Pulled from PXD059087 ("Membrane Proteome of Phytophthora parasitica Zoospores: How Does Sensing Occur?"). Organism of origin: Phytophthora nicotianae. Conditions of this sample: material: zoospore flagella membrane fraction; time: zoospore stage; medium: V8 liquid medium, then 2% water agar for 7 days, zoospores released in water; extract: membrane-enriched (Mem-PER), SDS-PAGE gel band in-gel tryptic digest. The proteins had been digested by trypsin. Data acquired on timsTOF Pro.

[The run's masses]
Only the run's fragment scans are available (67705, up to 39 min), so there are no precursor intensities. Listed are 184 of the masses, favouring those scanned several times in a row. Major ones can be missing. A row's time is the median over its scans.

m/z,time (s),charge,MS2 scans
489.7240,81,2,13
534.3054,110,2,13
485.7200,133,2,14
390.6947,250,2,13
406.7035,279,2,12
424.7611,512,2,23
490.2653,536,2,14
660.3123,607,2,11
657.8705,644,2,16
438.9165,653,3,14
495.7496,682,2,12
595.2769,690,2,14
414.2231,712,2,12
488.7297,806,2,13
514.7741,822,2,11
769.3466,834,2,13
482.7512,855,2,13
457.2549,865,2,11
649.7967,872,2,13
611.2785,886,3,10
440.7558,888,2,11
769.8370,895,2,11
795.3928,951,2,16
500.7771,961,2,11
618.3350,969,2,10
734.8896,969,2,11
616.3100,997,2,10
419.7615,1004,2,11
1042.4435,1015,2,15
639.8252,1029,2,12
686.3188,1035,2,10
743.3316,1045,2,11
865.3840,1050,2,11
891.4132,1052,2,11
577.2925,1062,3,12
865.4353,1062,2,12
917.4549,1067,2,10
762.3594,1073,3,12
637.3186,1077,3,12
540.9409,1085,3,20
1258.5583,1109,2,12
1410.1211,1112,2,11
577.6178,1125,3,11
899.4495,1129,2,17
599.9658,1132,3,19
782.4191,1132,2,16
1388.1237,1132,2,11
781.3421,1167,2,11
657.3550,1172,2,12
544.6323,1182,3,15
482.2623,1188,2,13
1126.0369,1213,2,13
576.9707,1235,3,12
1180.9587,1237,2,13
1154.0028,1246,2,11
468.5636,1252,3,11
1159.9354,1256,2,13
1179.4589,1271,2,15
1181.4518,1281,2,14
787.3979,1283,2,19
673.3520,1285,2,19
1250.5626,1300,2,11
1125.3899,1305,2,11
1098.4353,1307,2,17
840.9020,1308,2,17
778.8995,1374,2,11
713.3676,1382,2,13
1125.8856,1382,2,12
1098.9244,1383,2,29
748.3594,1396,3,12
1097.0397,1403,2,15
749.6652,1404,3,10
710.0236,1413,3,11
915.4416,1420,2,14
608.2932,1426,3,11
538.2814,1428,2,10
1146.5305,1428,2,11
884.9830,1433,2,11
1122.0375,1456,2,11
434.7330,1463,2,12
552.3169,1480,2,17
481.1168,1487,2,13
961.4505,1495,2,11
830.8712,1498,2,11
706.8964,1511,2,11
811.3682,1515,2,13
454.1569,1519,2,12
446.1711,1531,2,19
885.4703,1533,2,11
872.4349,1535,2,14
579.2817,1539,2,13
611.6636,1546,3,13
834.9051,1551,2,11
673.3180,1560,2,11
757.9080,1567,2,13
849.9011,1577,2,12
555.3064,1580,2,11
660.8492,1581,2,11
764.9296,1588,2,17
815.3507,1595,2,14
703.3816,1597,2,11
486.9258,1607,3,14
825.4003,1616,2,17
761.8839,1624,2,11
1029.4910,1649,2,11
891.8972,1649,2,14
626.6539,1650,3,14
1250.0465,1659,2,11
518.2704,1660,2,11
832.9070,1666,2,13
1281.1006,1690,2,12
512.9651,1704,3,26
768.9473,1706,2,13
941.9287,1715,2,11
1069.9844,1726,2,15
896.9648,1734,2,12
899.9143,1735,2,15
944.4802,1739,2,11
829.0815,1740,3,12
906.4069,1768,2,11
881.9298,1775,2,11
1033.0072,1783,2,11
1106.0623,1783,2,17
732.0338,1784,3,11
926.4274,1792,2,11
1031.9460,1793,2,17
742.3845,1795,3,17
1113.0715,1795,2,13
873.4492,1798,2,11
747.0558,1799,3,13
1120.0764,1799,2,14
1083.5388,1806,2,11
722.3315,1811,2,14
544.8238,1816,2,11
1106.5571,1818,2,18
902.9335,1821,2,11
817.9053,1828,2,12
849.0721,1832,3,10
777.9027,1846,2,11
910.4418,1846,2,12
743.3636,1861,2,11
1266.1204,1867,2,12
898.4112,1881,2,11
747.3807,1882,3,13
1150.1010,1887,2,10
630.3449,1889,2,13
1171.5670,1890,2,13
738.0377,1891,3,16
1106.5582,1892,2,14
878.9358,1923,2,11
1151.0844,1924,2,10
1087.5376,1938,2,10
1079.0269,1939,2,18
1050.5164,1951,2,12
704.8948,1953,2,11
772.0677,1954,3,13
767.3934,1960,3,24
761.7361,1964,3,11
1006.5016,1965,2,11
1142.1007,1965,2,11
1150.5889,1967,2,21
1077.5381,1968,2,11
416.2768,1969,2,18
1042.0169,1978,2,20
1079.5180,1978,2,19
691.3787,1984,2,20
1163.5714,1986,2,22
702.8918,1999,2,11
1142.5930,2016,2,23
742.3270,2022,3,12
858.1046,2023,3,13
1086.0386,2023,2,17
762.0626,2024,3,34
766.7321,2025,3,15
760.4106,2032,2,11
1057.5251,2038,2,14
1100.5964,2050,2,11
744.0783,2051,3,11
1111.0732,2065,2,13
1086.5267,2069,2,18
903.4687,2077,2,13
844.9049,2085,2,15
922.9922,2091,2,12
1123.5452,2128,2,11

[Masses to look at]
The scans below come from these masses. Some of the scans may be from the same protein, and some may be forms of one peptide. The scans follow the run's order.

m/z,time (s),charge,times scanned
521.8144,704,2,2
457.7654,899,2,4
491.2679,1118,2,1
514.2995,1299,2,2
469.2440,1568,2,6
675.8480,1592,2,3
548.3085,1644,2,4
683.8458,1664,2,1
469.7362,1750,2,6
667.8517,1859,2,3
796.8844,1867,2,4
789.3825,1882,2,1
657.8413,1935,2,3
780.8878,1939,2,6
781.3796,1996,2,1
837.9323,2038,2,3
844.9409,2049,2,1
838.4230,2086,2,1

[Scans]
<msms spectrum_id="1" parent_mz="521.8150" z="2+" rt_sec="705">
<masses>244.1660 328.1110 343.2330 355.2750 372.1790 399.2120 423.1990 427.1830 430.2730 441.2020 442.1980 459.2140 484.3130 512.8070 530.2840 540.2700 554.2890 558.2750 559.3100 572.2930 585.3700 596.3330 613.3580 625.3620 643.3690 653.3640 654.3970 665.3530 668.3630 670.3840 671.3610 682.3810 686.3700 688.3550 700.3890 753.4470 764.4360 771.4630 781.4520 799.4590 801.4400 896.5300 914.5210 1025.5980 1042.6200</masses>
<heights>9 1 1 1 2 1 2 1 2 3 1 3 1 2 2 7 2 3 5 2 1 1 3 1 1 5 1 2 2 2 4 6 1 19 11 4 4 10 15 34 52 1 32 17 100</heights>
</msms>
Marked peaks: y2 +PK (244.17), y3 +V (343.23), y4 +S (430.27), y5 +E (559.31), y6 +E (688.36), y7 +L (801.44), y8 +L (914.52), b3 +KLL (355.28), b4 +E (484.31), b5 +E (613.36), b6 +S (700.39), b7 +V (799.46), b5-NH3 (596.33), b6-H2O (682.38), b7-H2O (781.45), a7 (771.46), parent-H2O^2+ (512.81), parent (1042.62), int. LEE (372.18)
Suggested sequence: KLLEESVPK (99%)

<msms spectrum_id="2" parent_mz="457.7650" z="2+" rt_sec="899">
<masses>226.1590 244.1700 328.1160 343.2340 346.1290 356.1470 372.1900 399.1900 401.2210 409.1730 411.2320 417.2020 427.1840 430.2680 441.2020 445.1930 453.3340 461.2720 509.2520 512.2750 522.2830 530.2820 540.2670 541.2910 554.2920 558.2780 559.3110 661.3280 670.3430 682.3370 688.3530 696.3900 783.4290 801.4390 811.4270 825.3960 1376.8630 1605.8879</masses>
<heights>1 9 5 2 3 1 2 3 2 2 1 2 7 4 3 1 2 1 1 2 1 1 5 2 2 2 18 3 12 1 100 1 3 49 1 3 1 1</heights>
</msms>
Compared with scan 1, this peptide measures about 128.10 Da lighter. Shared peaks include scan 1's y2, y3, y4, y5, y6 and y7.
Marked peaks: y2 +PK (244.17), y3 +V (343.23), y4 +S (430.27), y5 +E (559.31), y6 +E (688.35), y7 +L (801.44), y7^2+ (401.22), y6-H2O (670.34), y7-H2O (783.43), int. EES-H2O (328.12), int. EES (346.13), int. EESV (445.19)
Suggested sequence: LLEESVPK (99%)

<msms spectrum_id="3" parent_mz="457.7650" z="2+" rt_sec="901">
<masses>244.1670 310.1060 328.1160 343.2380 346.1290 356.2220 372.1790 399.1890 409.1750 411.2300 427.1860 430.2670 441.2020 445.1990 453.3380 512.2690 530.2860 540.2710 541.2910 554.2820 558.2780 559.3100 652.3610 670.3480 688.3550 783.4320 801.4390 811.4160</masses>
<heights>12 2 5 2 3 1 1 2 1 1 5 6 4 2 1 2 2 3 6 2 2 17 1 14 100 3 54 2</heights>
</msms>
The same precursor as scan 2 and at about the same time. Recurring here: scan 2's y2, y3, y4, y5, y6 and y7.
Marked peaks: y2 +PK (244.17), y3 +V (343.24), y4 +S (430.27), y5 +E (559.31), y6 +E (688.36), y7 +L (801.44), b3 +LLE (356.22), y5-H2O (541.29), y6-H2O (670.35), y7-H2O (783.43), b5-H2O (554.28), int. EES-H2O (328.12), int. EES (346.13), int. LEE (372.18), int. EESV (445.20)
Suggested sequence: LLEESVPK (99%)

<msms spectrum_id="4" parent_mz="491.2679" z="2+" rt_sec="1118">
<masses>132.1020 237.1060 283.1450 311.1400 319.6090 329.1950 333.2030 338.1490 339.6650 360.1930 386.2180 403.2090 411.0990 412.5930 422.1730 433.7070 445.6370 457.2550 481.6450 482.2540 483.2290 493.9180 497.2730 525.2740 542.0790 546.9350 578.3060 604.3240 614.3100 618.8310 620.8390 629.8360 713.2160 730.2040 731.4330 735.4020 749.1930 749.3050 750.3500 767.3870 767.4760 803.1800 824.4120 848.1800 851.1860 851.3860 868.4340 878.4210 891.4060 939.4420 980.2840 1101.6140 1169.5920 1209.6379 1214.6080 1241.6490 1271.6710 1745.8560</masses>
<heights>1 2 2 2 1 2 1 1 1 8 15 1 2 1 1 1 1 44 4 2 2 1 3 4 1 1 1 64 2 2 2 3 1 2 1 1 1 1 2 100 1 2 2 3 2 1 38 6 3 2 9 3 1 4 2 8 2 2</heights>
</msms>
Marked peaks: y3 +PGR (329.20), y4 +G (386.22), y5 +A (457.26), y6 +F (604.32), y7 +Y (767.39), y8 +T (868.43), b4 (525.27), b3-H2O (360.19), b5-H2O (578.31), parent-H2O^2+ (482.25), int. YF-CO (283.15), int. YF (311.14), int. TYFA (483.23)
Suggested sequence: LTYFAGPGR (90%)

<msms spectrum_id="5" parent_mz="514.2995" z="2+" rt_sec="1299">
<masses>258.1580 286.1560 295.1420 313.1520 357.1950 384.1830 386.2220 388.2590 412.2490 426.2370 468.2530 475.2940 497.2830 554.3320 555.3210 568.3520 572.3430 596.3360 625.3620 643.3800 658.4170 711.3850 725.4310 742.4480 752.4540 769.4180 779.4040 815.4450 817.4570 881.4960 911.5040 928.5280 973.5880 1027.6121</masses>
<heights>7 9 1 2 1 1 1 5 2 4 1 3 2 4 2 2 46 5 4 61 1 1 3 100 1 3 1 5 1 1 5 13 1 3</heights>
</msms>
Marked peaks: y3 +QLK (388.26), y4 +S (475.29), y5 +P (572.34), y6 +A (643.38), y7 +V (742.45), y8 +W (928.53), b2 +VW (286.16), b8 (881.50), y5-H2O (554.33), y5-NH3 (555.32), y8-NH3 (911.50), a2 (258.16), int. PSQ-H2O (295.14), int. PSQ (313.15), int. WVA (357.20), int. PSQL (426.24)
Suggested sequence: VWVAPSQLK (99%)

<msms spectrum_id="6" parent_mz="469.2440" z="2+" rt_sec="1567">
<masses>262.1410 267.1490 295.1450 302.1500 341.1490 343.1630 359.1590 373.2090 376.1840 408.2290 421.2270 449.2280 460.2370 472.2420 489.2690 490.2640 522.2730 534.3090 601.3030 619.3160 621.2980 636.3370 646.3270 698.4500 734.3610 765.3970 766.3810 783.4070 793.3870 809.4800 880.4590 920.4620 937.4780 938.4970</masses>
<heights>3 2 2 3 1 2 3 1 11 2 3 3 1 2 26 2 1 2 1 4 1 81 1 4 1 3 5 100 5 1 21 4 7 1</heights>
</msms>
Marked peaks: y2 +DK (262.14), y3 +N (376.18), y4 +L (489.27), y5 +F (636.34), y6 +F (783.41), y7 +P (880.46), b3 +GPF (302.15), y3-NH3 (359.16), y4-NH3 (472.24), y5-NH3 (619.32), y6-H2O (765.40), y6-NH3 (766.38), parent-H2O^2+ (460.24), parent (937.48), int. FF-CO (267.15), int. FF (295.15), int. LND (343.16), int. FFL (408.23), int. FFLN (522.27)
Suggested sequence: GPFFLNDK (99%)

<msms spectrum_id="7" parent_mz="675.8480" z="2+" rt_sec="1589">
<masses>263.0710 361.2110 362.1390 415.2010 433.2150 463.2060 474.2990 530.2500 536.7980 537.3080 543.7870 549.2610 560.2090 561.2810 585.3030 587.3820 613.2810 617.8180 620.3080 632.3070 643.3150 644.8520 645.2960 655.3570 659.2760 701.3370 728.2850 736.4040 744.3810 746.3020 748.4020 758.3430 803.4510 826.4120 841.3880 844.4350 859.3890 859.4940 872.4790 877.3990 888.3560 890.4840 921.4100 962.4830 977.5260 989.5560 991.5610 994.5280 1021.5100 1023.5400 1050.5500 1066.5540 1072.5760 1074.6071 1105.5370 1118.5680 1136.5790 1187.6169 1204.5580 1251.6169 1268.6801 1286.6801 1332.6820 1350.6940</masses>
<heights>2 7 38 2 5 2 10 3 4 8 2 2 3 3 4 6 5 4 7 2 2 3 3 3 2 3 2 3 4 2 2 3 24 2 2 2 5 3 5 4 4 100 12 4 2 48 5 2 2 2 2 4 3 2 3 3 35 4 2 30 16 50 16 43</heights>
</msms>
Marked peaks: y3 +DVK (361.21), y4 +I (474.30), y5 +L (587.38), y7 +ES (803.45), y8 +S (890.48), y9 +V (989.56), y10 +M[Oxidation] (1136.58), y11 +D (1251.62), b3 +VDM[Oxidation] (362.14), b8 (877.40), y8-H2O (872.48), y10-H2O (1118.57), y11-CH4SO (1187.62), b6-CH4SO (613.28), b6-H2O (659.28), b7-H2O (746.30), b8-H2O (859.39), parent (1350.69), int. DM[Oxidation] (263.07)
Suggested sequence: VDM[Oxidation]VSESLIDVK (99%)

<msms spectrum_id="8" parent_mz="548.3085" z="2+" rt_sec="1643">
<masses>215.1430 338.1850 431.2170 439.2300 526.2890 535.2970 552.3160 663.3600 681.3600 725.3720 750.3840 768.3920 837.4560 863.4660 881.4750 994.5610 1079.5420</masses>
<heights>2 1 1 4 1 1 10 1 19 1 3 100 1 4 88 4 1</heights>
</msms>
Marked peaks: y2 +YR (338.19), y3 +T (439.23), y4 +I (552.32), y5 +E (681.36), y6 +S (768.39), y7 +I (881.48), y8 +L (994.56), b2 +TL (215.14), y6-H2O (750.38), y7-H2O (863.47), b5-H2O (526.29), int. SEIT (431.22)
Suggested sequence: TLISEITYR (99%)

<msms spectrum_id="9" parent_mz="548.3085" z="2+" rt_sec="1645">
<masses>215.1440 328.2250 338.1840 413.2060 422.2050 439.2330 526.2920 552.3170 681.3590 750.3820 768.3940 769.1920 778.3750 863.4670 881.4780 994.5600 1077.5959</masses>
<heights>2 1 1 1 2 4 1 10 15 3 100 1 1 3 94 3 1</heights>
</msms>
Same precursor as scan 8 and at about the same time. Shared peaks include that scan's y2, y3, y4, y5, y6, y7 and y8.
Marked peaks: y2 +YR (338.18), y3 +T (439.23), y4 +I (552.32), y5 +E (681.36), y6 +S (768.39), y7 +I (881.48), y8 +L (994.56), b3 +TLI (328.23), y3-NH3 (422.21), y6-H2O (750.38), y7-H2O (863.47), b5-H2O (526.29)
Suggested sequence: TLISEITYR (99%)

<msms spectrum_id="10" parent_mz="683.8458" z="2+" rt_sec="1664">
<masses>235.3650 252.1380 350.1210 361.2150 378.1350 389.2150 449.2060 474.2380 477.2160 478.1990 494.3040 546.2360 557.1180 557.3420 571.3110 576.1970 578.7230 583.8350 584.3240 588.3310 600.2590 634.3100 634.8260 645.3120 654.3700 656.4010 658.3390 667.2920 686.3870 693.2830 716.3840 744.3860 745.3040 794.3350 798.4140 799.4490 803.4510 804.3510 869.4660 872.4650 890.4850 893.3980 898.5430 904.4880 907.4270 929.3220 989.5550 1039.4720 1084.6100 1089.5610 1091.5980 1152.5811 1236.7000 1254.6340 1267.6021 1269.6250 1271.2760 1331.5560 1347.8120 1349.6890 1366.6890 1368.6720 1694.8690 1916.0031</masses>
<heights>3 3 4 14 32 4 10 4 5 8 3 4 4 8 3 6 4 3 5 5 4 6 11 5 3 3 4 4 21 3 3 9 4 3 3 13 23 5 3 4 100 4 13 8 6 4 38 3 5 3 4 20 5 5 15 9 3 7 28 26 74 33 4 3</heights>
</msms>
Compared with scan 7, the neutral mass is about 16.00 Da heavier. Recurring here: scan 7's y3, y7, y8 and y9. Shifted by that mass: that scan's b3 to 378.14, b8 to 893.40, y10 to 1152.58, y11 to 1267.60.
Marked peaks: y3 +DVK (361.22), y7 (803.45), y8 +S (890.49), y9 +V (989.56), y10 +M[Dioxidation] (1152.58), y11 +D (1267.60), y11^2+ (634.31), b3 +VDM[Dioxidation] (378.14), b6 +VSE (693.28), b8 +SL (893.40), y6-H2O (656.40), y8-H2O (872.47), parent (1366.69)
Suggested sequence: VDM[Dioxidation]VSESLIDVK (90%)

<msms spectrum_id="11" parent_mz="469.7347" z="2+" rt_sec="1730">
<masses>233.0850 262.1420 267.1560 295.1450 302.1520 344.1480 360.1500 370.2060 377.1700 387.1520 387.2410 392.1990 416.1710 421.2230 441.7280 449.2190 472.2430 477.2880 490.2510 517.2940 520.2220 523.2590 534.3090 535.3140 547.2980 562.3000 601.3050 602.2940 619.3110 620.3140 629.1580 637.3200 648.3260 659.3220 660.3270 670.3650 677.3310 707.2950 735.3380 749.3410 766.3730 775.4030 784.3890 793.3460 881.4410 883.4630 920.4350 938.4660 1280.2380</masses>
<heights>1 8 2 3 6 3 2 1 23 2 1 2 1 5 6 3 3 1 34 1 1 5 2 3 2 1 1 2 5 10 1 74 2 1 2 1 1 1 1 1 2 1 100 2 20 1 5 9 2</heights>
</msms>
Relative to scan 6, the neutral mass is about 0.98 Da heavier. Shared peaks include scan 6's b3 and y2. Shifted by that mass: that scan's y3 to 377.17, y4 to 490.25, y5 to 637.32, y6 to 784.39, y7 to 881.44.
Marked peaks: y2 +DK (262.14), y3 +N[Deamidated] (377.17), y4 +L (490.25), y5 +F (637.32), y6 +F (784.39), y7 +P (881.44), b3 +GPF (302.15), b4 +F (449.22), b5 +L (562.30), b6 +N[Deamidated] (677.33), y4-H2O (472.24), y5-H2O (619.31), y6-H2O (766.37), b6-H2O (659.32), a4 (421.22), a5 (534.31), parent (938.47), int. FF (295.15), int. LN[Deamidated]D (344.15), int. PFF (392.20), int. FFLN[Deamidated] (523.26), int. PFFLN[Deamidated]D (735.34)
Suggested sequence: GPFFLN[Deamidated]DK (99%)

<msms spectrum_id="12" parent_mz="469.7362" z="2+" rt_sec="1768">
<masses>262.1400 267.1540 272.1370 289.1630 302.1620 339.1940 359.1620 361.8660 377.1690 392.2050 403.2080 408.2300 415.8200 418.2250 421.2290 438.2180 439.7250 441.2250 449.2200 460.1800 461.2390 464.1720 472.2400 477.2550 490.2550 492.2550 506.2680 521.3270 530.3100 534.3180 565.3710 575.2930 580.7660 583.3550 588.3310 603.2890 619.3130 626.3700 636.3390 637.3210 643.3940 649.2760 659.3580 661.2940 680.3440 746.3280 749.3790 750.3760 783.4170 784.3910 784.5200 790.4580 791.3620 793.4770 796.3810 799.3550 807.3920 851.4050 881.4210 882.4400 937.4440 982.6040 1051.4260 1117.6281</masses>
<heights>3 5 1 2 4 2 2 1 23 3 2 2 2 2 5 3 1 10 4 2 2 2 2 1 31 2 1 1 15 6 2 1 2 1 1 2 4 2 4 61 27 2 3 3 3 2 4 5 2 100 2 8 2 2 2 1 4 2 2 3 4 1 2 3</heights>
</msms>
The same precursor as scan 11. Recurring here: scan 11's b4, y2, y3, y4, y5 and y6.
Marked peaks: y2 +DK (262.14), y3 +N[Deamidated] (377.17), y4 +L (490.26), y5 +F (637.32), y6 +F (784.39), y7^2+ +P (441.23), b4 (449.22), y4-H2O (472.24), y5-H2O (619.31), int. FFL (408.23)
Suggested sequence: GPFFLN[Deamidated]DK (99%)

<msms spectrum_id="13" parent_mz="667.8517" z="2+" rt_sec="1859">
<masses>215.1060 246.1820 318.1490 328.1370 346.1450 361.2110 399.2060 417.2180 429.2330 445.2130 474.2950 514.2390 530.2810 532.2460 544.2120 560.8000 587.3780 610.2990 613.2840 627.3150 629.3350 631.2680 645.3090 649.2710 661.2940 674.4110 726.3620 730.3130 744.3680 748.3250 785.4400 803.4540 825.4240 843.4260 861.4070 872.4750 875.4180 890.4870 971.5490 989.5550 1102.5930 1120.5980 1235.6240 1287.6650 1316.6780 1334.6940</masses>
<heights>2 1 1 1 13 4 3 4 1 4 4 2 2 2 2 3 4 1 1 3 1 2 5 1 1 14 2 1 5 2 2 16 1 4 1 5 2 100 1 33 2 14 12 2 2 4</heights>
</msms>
Against scan 7, this peptide measures about 15.99 Da lighter. Shared peaks include scan 7's y3, y4, y5, y7, y8 and y9. Moved by the same mass: that scan's b3 to 346.15, b8 to 861.41, y10 to 1120.60, y11 to 1235.62.
Marked peaks: y2 +VK (246.18), y3 +D (361.21), y4 +I (474.30), y5 +L (587.38), y6 +S (674.41), y7 +E (803.45), y8 +S (890.49), y9 +V (989.56), y10 +M (1120.60), y10^2+ (560.80), y11 +D (1235.62), b2 +VD (215.11), b3 +M (346.15), b4 +V (445.21), b5 +S (532.25), b6 +E (661.29), b7 +S (748.33), b8 +L (861.41), y7-H2O (785.44), y8-H2O (872.48), y9-H2O (971.55), y10-H2O (1102.59), b3-H2O (328.14), b5-H2O (514.24), b7-H2O (730.31), a3 (318.15), a4 (417.22), parent (1334.69), int. SLID (429.23)
Suggested sequence: VDMVSESLIDVK (99%)

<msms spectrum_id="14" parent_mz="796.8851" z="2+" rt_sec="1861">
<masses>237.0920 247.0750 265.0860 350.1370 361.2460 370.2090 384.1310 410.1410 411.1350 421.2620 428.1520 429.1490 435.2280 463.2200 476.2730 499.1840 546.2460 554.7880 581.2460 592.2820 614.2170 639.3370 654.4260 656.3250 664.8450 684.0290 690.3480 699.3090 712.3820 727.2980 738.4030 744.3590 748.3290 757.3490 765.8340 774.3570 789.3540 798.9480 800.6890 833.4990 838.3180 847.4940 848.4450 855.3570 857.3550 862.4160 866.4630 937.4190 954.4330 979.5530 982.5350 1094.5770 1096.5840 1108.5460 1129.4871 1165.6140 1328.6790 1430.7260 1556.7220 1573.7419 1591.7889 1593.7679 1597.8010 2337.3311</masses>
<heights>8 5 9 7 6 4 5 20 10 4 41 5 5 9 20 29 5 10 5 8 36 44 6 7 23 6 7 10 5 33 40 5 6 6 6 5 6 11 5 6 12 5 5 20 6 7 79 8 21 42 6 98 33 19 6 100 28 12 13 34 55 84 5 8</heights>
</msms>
Marked peaks: y3 +LTK (361.25), y4 +D (476.27), y5 +Y (639.34), y6 +V (738.40), y7 +Q (866.46), y8 +L (979.55), y9 +D (1094.58), y10 +A (1165.61), y11 +Y (1328.68), y11^2+ (664.85), b2 +M[Dioxidation]T (265.09), b3 +Y (428.15), b4 +A (499.18), b5 +D (614.22), b6 +L (727.30), b7 +Q (855.36), b8 +V (954.43), y7-H2O (848.45), y11-NH3^2+ (656.33), b2-H2O (247.08), b3-H2O (410.14), a2 (237.09), a6 (699.31), int. YAD (350.14), int. YADL (463.22)
Suggested sequence: M[Dioxidation]TYADLQVYDLTK (85%)

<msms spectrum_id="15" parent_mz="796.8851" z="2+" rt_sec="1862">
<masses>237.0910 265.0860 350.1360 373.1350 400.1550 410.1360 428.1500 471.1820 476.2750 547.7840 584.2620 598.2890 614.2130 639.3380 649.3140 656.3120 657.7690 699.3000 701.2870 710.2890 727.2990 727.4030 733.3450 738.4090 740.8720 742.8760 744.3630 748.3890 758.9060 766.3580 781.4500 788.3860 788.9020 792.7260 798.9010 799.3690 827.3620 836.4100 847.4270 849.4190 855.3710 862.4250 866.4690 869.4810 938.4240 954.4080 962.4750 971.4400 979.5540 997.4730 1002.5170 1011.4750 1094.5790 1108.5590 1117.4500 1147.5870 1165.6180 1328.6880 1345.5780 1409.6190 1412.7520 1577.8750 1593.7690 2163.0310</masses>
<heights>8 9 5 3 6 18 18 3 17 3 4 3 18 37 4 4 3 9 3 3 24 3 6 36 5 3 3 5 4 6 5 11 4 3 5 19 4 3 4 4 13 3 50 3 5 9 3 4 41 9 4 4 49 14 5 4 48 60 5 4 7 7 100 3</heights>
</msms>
Same precursor as scan 14 and at about the same time. Shared peaks include scan 14's y4, y5, y6, y7, y8, y9, y10 and y11.
Marked peaks: y4 (476.28), y5 +Y (639.34), y6 +V (738.41), y7 +Q (866.47), y8 +L (979.55), y9 +D (1094.58), y9^2+ (547.78), y10 +A (1165.62), y11 +Y (1328.69), b2 +M[Dioxidation]T (265.09), b3 +Y (428.15), b5 +AD (614.21), b6 +L (727.30), b7 +Q (855.37), y10-H2O (1147.59), b3-H2O (410.14), a2 (237.09), a3 (400.16), a7 (827.36), int. YAD (350.14)
Suggested sequence: M[Dioxidation]TYADLQVYDLTK (85%)

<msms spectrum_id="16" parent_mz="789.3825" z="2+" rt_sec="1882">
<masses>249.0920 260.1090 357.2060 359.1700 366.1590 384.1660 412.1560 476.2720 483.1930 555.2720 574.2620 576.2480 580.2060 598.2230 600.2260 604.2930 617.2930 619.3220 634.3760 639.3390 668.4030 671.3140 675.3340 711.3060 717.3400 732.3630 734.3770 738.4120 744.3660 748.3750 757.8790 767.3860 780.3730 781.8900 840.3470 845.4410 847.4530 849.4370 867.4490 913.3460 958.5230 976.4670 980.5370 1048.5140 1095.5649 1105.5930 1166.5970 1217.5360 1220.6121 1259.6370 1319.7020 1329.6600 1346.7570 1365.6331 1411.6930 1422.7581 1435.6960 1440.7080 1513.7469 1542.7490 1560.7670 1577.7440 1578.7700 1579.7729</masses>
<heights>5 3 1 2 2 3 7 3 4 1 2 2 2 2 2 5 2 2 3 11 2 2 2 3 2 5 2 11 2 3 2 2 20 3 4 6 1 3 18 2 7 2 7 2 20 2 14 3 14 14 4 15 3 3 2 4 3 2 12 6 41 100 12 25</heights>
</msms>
Relative to scan 14, the neutral mass is about 15.01 Da lighter. The peaks in common include scan 14's y4, y5 and y6. Moved by the same mass: that scan's b7 to 840.35.
Marked peaks: y4 (476.27), y5 +Y (639.34), y6 +V (738.41), y7 +Q[Deamidated] (867.45), y8 +L (980.54), y9 +D (1095.56), y10 +A (1166.60), y11 +Y (1329.66), b2 +M[Oxidation]T (249.09), b3 +Y (412.16), b4 +A (483.19), b5 +D (598.22), b6 +L (711.31), b7 +Q[Deamidated] (840.35), y7-H2O (849.44), b5-H2O (580.21), a3 (384.17), parent-H2O^2+ (780.37), parent (1577.74)
Suggested sequence: M[Oxidation]TYADLQ[Deamidated]VYDLTK (99%)

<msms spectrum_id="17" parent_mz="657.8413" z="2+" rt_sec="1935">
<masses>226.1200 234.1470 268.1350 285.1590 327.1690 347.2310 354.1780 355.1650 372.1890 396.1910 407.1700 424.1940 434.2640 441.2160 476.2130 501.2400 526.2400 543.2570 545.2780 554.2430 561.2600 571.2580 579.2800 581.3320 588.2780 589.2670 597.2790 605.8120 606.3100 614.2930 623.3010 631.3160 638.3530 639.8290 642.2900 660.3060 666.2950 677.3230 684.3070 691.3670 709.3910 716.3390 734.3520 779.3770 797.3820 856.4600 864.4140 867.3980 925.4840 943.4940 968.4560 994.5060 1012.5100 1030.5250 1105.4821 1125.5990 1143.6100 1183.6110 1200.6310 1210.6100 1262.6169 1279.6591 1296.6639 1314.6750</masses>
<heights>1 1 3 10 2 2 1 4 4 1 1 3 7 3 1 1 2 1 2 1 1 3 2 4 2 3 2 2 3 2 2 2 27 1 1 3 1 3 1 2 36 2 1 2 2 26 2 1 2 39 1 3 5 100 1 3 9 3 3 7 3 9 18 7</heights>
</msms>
Marked peaks: y2 +SK (234.15), y3 +L (347.23), y4 +S (434.26), y5 +F (581.33), y6 +G (638.35), y7 +A (709.39), y8 +F (856.46), y9 +S (943.49), y10 +S (1030.53), y11 +L (1143.61), y12 +G (1200.63), b3 +NGL (285.16), b4 +S (372.19), b7 +SFA (677.32), b8 +G (734.35), b10 +FS (968.46), y9-H2O (925.48), y10-H2O (1012.51), y11-H2O (1125.60), y12-NH3 (1183.61), b4-H2O (354.18), b4-NH3 (355.17), b5-H2O (441.22), b6-H2O (588.28), b6-NH3 (589.27), b7-NH3 (660.31), b8-H2O (716.34), parent (1314.68)
Suggested sequence: NGLSSFAGFSLSK (99%)

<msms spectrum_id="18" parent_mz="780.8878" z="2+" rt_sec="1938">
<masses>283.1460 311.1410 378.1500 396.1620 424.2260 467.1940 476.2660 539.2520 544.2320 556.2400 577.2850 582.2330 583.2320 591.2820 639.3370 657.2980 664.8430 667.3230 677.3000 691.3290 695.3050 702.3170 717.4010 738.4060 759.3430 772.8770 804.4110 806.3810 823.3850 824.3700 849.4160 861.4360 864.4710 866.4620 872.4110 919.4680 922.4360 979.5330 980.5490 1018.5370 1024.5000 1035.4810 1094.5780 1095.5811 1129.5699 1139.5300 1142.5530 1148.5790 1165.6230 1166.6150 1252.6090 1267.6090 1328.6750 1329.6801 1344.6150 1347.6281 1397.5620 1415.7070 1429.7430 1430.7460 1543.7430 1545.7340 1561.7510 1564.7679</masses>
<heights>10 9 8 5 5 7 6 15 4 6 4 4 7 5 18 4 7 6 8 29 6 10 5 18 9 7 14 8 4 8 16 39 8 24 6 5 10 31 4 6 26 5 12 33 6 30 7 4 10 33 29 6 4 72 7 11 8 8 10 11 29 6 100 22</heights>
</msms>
Against scan 14, the neutral mass is about 31.99 Da lighter. The peaks in common include scan 14's y5, y6, y7, y8, y9, y10, y11 and y11^2+. Shifted by that mass: that scan's b3 to 396.16, b4 to 467.19, b5 to 582.23, b6 to 695.31, b8 to 922.44.
Marked peaks: y4 (476.27), y5 +Y (639.34), y6 +V (738.41), y7 +Q (866.46), y8 +L (979.53), y9 +D (1094.58), y10 +A (1165.62), y11 +Y (1328.68), y11^2+ (664.84), y12 +T (1429.74), b3 +MTY (396.16), b4 +A (467.19), b5 +D (582.23), b6 +L (695.31), b8 +QV (922.44), y10-NH3 (1148.58), b3-H2O (378.15), b6-H2O (677.30), y12 M+1 (1430.75)
Suggested sequence: MTYADLQVYDLTK (99%)
Further peaks fit a co-eluting peptide: FYLDYGLGGTDVDK, 2+, precursor 781.88. Ions: b2 (311.14), b3 (424.23), b4 (539.25), y5 (577.29), y7 (691.33), b5 (702.32), y8 (804.41), y9 (861.44), y10 (1024.50), y11 (1139.53), y12 (1252.61)

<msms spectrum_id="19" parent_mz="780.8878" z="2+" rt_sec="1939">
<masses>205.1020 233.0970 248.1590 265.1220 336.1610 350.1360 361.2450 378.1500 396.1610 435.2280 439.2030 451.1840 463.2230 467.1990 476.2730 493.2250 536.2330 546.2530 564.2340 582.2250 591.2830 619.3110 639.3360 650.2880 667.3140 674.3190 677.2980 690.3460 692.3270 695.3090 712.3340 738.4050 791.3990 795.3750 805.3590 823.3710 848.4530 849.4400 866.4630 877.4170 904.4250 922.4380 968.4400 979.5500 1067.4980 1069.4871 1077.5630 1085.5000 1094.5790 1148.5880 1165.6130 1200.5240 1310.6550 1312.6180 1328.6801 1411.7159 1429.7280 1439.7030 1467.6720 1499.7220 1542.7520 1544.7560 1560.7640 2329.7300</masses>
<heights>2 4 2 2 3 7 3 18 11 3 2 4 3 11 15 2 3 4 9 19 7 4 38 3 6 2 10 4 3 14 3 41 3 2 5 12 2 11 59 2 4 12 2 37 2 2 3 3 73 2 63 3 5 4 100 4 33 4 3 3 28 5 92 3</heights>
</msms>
The same precursor as scan 18 and at about the same time. The peaks in common include scan 18's y5, y6, y7, y8, y9, y10, y11 and y12.
Marked peaks: y2 +TK (248.16), y3 +L (361.25), y4 +D (476.27), y5 +Y (639.34), y6 +V (738.41), y7 +Q (866.46), y8 +L (979.55), y9 +D (1094.58), y10 +A (1165.61), y11 +Y (1328.68), y12 +T (1429.73), b2 +MT (233.10), b3 +Y (396.16), b4 +A (467.20), b5 +D (582.23), b6 +L (695.31), b7 +Q (823.37), b8 +V (922.44), b9 +Y (1085.50), b10 +D (1200.52), y7-H2O (848.45), y7-NH3 (849.44), y10-NH3 (1148.59), y11-H2O (1310.66), y12-H2O (1411.72), b3-H2O (378.15), b6-H2O (677.30), b7-H2O (805.36), b8-H2O (904.43), b9-H2O (1067.50), a2 (205.10), a4 (439.20), a6 (667.31), a7 (795.38), parent (1560.76), int. YAD (350.14), int. TYAD (451.18), int. YADL (463.22)
Suggested sequence: MTYADLQVYDLTK (99%)

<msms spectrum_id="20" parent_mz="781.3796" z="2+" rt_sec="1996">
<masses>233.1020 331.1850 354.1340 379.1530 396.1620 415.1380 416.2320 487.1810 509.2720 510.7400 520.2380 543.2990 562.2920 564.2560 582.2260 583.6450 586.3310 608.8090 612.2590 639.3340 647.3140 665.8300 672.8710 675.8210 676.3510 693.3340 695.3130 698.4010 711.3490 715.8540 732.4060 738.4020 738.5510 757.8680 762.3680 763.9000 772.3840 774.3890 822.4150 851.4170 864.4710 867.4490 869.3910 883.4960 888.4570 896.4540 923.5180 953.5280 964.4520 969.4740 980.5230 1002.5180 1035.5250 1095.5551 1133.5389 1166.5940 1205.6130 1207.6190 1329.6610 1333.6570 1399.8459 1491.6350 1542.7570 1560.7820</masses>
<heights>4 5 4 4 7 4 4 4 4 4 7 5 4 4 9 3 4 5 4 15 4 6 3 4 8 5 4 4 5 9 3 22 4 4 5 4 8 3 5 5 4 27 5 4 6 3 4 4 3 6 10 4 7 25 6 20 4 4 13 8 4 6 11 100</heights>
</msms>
Compared with scan 18, this peptide measures about 0.98 Da heavier. Shared peaks include that scan's b3, b5, b6, y5 and y6. Moved by the same mass: scan 18's y7 to 867.45, y8 to 980.52, y9 to 1095.56, y10 to 1166.59, y11 to 1329.66.
Marked peaks: y5 (639.33), y6 +V (738.40), y7 +Q[Deamidated] (867.45), y8 +L (980.52), y9 +D (1095.56), y10 +A (1166.59), y11 +Y (1329.66), y12^2+ +T (715.85), b3 +MTY (396.16), b5 +AD (582.23), b6 +L (695.31), parent-H2O^2+ (772.38)
Suggested sequence: MTYADLQ[Deamidated]VYDLTK (99%)

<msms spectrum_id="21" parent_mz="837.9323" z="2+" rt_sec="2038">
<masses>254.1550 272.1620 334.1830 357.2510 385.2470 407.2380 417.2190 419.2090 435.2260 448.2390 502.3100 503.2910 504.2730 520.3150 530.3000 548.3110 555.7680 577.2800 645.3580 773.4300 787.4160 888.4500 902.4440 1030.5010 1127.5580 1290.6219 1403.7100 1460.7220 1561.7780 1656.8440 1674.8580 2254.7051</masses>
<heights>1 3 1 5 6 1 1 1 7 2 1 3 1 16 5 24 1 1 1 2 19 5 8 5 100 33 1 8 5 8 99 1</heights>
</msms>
Marked peaks: y3 +C[Carbamidomethyl]LR (448.24), y4 +E (577.28), y6 +PL (787.42), y7 +D (902.44), y8 +Q (1030.50), y9 +P (1127.56), y10 +Y (1290.62), y11 +L (1403.71), y12 +G (1460.72), y13 +T (1561.78), b3 +LTG (272.16), b4 +L (385.25), b5 +Y (548.31), b6 +P (645.36), b7 +Q (773.43), b8 +D (888.45), y9-NH3^2+ (555.77), b5-H2O (530.30), a4 (357.25), a5 (520.32), parent (1674.86), int. TGLY (435.23)
Suggested sequence: LTGLYPQDPLEC[Carbamidomethyl]LR (99%)

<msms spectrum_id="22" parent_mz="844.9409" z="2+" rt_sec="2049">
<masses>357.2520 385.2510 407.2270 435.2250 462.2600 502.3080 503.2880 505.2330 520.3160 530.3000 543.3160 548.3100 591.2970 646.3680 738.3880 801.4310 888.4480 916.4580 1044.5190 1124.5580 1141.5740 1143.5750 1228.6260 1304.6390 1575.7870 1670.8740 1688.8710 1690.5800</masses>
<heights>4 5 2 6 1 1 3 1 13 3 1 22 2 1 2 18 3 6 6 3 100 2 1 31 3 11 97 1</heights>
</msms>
Compared with scan 21, the neutral mass is about 14.02 Da heavier. Shared peaks include that scan's b4, b5 and b8. Shifted by that mass: scan 21's y4 to 591.30, y6 to 801.43, y7 to 916.46, y8 to 1044.52, y9 to 1141.57.
Marked peaks: y4 (591.30), y6 +PL (801.43), y7 +D (916.46), y8 +Q (1044.52), y9 +P (1141.57), y10 +Y (1304.64), y13 +TGL (1575.79), b4 (385.25), b5 +Y (548.31), b8 +PQD (888.45), y9-NH3 (1124.56), b5-H2O (530.30), a4 (357.25), a5 (520.32), parent (1688.87), int. TGLY (435.23)
Suggested sequence: LTGLYPQDPLEC[Propionamide]LR (70%)

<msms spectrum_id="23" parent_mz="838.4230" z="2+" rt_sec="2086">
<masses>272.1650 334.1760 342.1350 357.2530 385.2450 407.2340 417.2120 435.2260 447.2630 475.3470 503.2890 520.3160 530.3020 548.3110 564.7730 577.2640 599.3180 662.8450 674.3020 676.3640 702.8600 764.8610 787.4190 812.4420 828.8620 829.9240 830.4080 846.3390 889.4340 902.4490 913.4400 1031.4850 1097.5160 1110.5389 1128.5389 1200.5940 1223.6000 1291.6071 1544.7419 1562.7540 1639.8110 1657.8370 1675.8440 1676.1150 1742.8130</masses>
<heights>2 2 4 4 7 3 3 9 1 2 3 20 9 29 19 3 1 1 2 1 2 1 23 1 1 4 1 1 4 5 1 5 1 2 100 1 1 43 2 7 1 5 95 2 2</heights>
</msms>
Compared with scan 21, the neutral mass is about 0.98 Da heavier. The peaks in common include that scan's b3, b4, b5, y6 and y7. Moved by the same mass: that scan's b8 to 889.43, y8 to 1031.49, y9 to 1128.54, y10 to 1291.61, y13 to 1562.75.
Marked peaks: y6 (787.42), y7 +D (902.45), y8 +Q[Deamidated] (1031.49), y9 +P (1128.54), y9^2+ (564.77), y10 +Y (1291.61), y13 +TGL (1562.75), b3 +LTG (272.17), b4 +L (385.25), b5 +Y (548.31), b8 +PQ[Deamidated]D (889.43), y9-H2O (1110.54), y13-H2O (1544.74), b5-H2O (530.30), a4 (357.25), a5 (520.32), parent-NH3^2+ (829.92), parent (1675.84), int. GLY (334.18), int. TGLY (435.23)
Suggested sequence: LTGLYPQ[Deamidated]DPLEC[Carbamidomethyl]LR (99%)

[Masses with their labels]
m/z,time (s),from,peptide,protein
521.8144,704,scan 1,KLLEESVPK,Hematopoietic prostaglandin D synthase (A0A0W8BY62)
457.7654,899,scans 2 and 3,LLEESVPK,Hematopoietic prostaglandin D synthase (A0A0W8BY62)
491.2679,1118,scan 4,LTYFAGPGR,Hematopoietic prostaglandin D synthase (A0A0W8BY62)
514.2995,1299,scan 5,VWVAPSQLK,Hematopoietic prostaglandin D synthase (A0A0W8BY62)
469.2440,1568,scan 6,GPFFLNDK,Hematopoietic prostaglandin D synthase (A0A0W8BY62)
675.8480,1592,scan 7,VDM[Oxidation]VSESLIDVK,Hematopoietic prostaglandin D synthase (A0A0W8BY62)
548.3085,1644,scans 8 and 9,TLISEITYR,Hematopoietic prostaglandin D synthase (A0A0W8BY62)
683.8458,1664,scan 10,VDM[Dioxidation]VSESLIDVK,Hematopoietic prostaglandin D synthase (A0A0W8BY62)
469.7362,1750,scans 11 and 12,GPFFLN[Deamidated]DK,Hematopoietic prostaglandin D synthase (A0A0W8BY62)
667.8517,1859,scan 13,VDMVSESLIDVK,Hematopoietic prostaglandin D synthase (A0A0W8BY62)
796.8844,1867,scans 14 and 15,M[Dioxidation]TYADLQVYDLTK,Hematopoietic prostaglandin D synthase (A0A0W8BY62)
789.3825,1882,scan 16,M[Oxidation]TYADLQ[Deamidated]VYDLTK,Hematopoietic prostaglandin D synthase (A0A0W8BY62)
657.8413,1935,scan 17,NGLSSFAGFSLSK,Hematopoietic prostaglandin D synthase (A0A0W8BY62)
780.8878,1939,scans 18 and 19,MTYADLQVYDLTK,Hematopoietic prostaglandin D synthase (A0A0W8BY62)
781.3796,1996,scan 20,MTYADLQ[Deamidated]VYDLTK,Hematopoietic prostaglandin D synthase (A0A0W8BY62)
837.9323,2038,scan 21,LTGLYPQDPLEC[Carbamidomethyl]LR,Hematopoietic prostaglandin D synthase (A0A0W8BY62)
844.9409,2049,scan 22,LTGLYPQDPLEC[Propionamide]LR (uncertain),"Hematopoietic prostaglandin D synthase (A0A0W8BY62), if the peptide is right"
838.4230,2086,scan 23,LTGLYPQ[Deamidated]DPLEC[Carbamidomethyl]LR,Hematopoietic prostaglandin D synthase (A0A0W8BY62)

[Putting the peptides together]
- Scans 1, 2, 3, 4, 5, 6, 7, 8, 9, 10, 11, 12, 13, 14, 15, 16, 17, 18, 19, 20, 21 and 23: 10 peptides of Hematopoietic prostaglandin D synthase (AM587_10017141, A0A0W8BY62). These scans cover residues 36-53, 113-147, 160-168 and 180-213 of its 239 residues. Scan 22 may belong here too.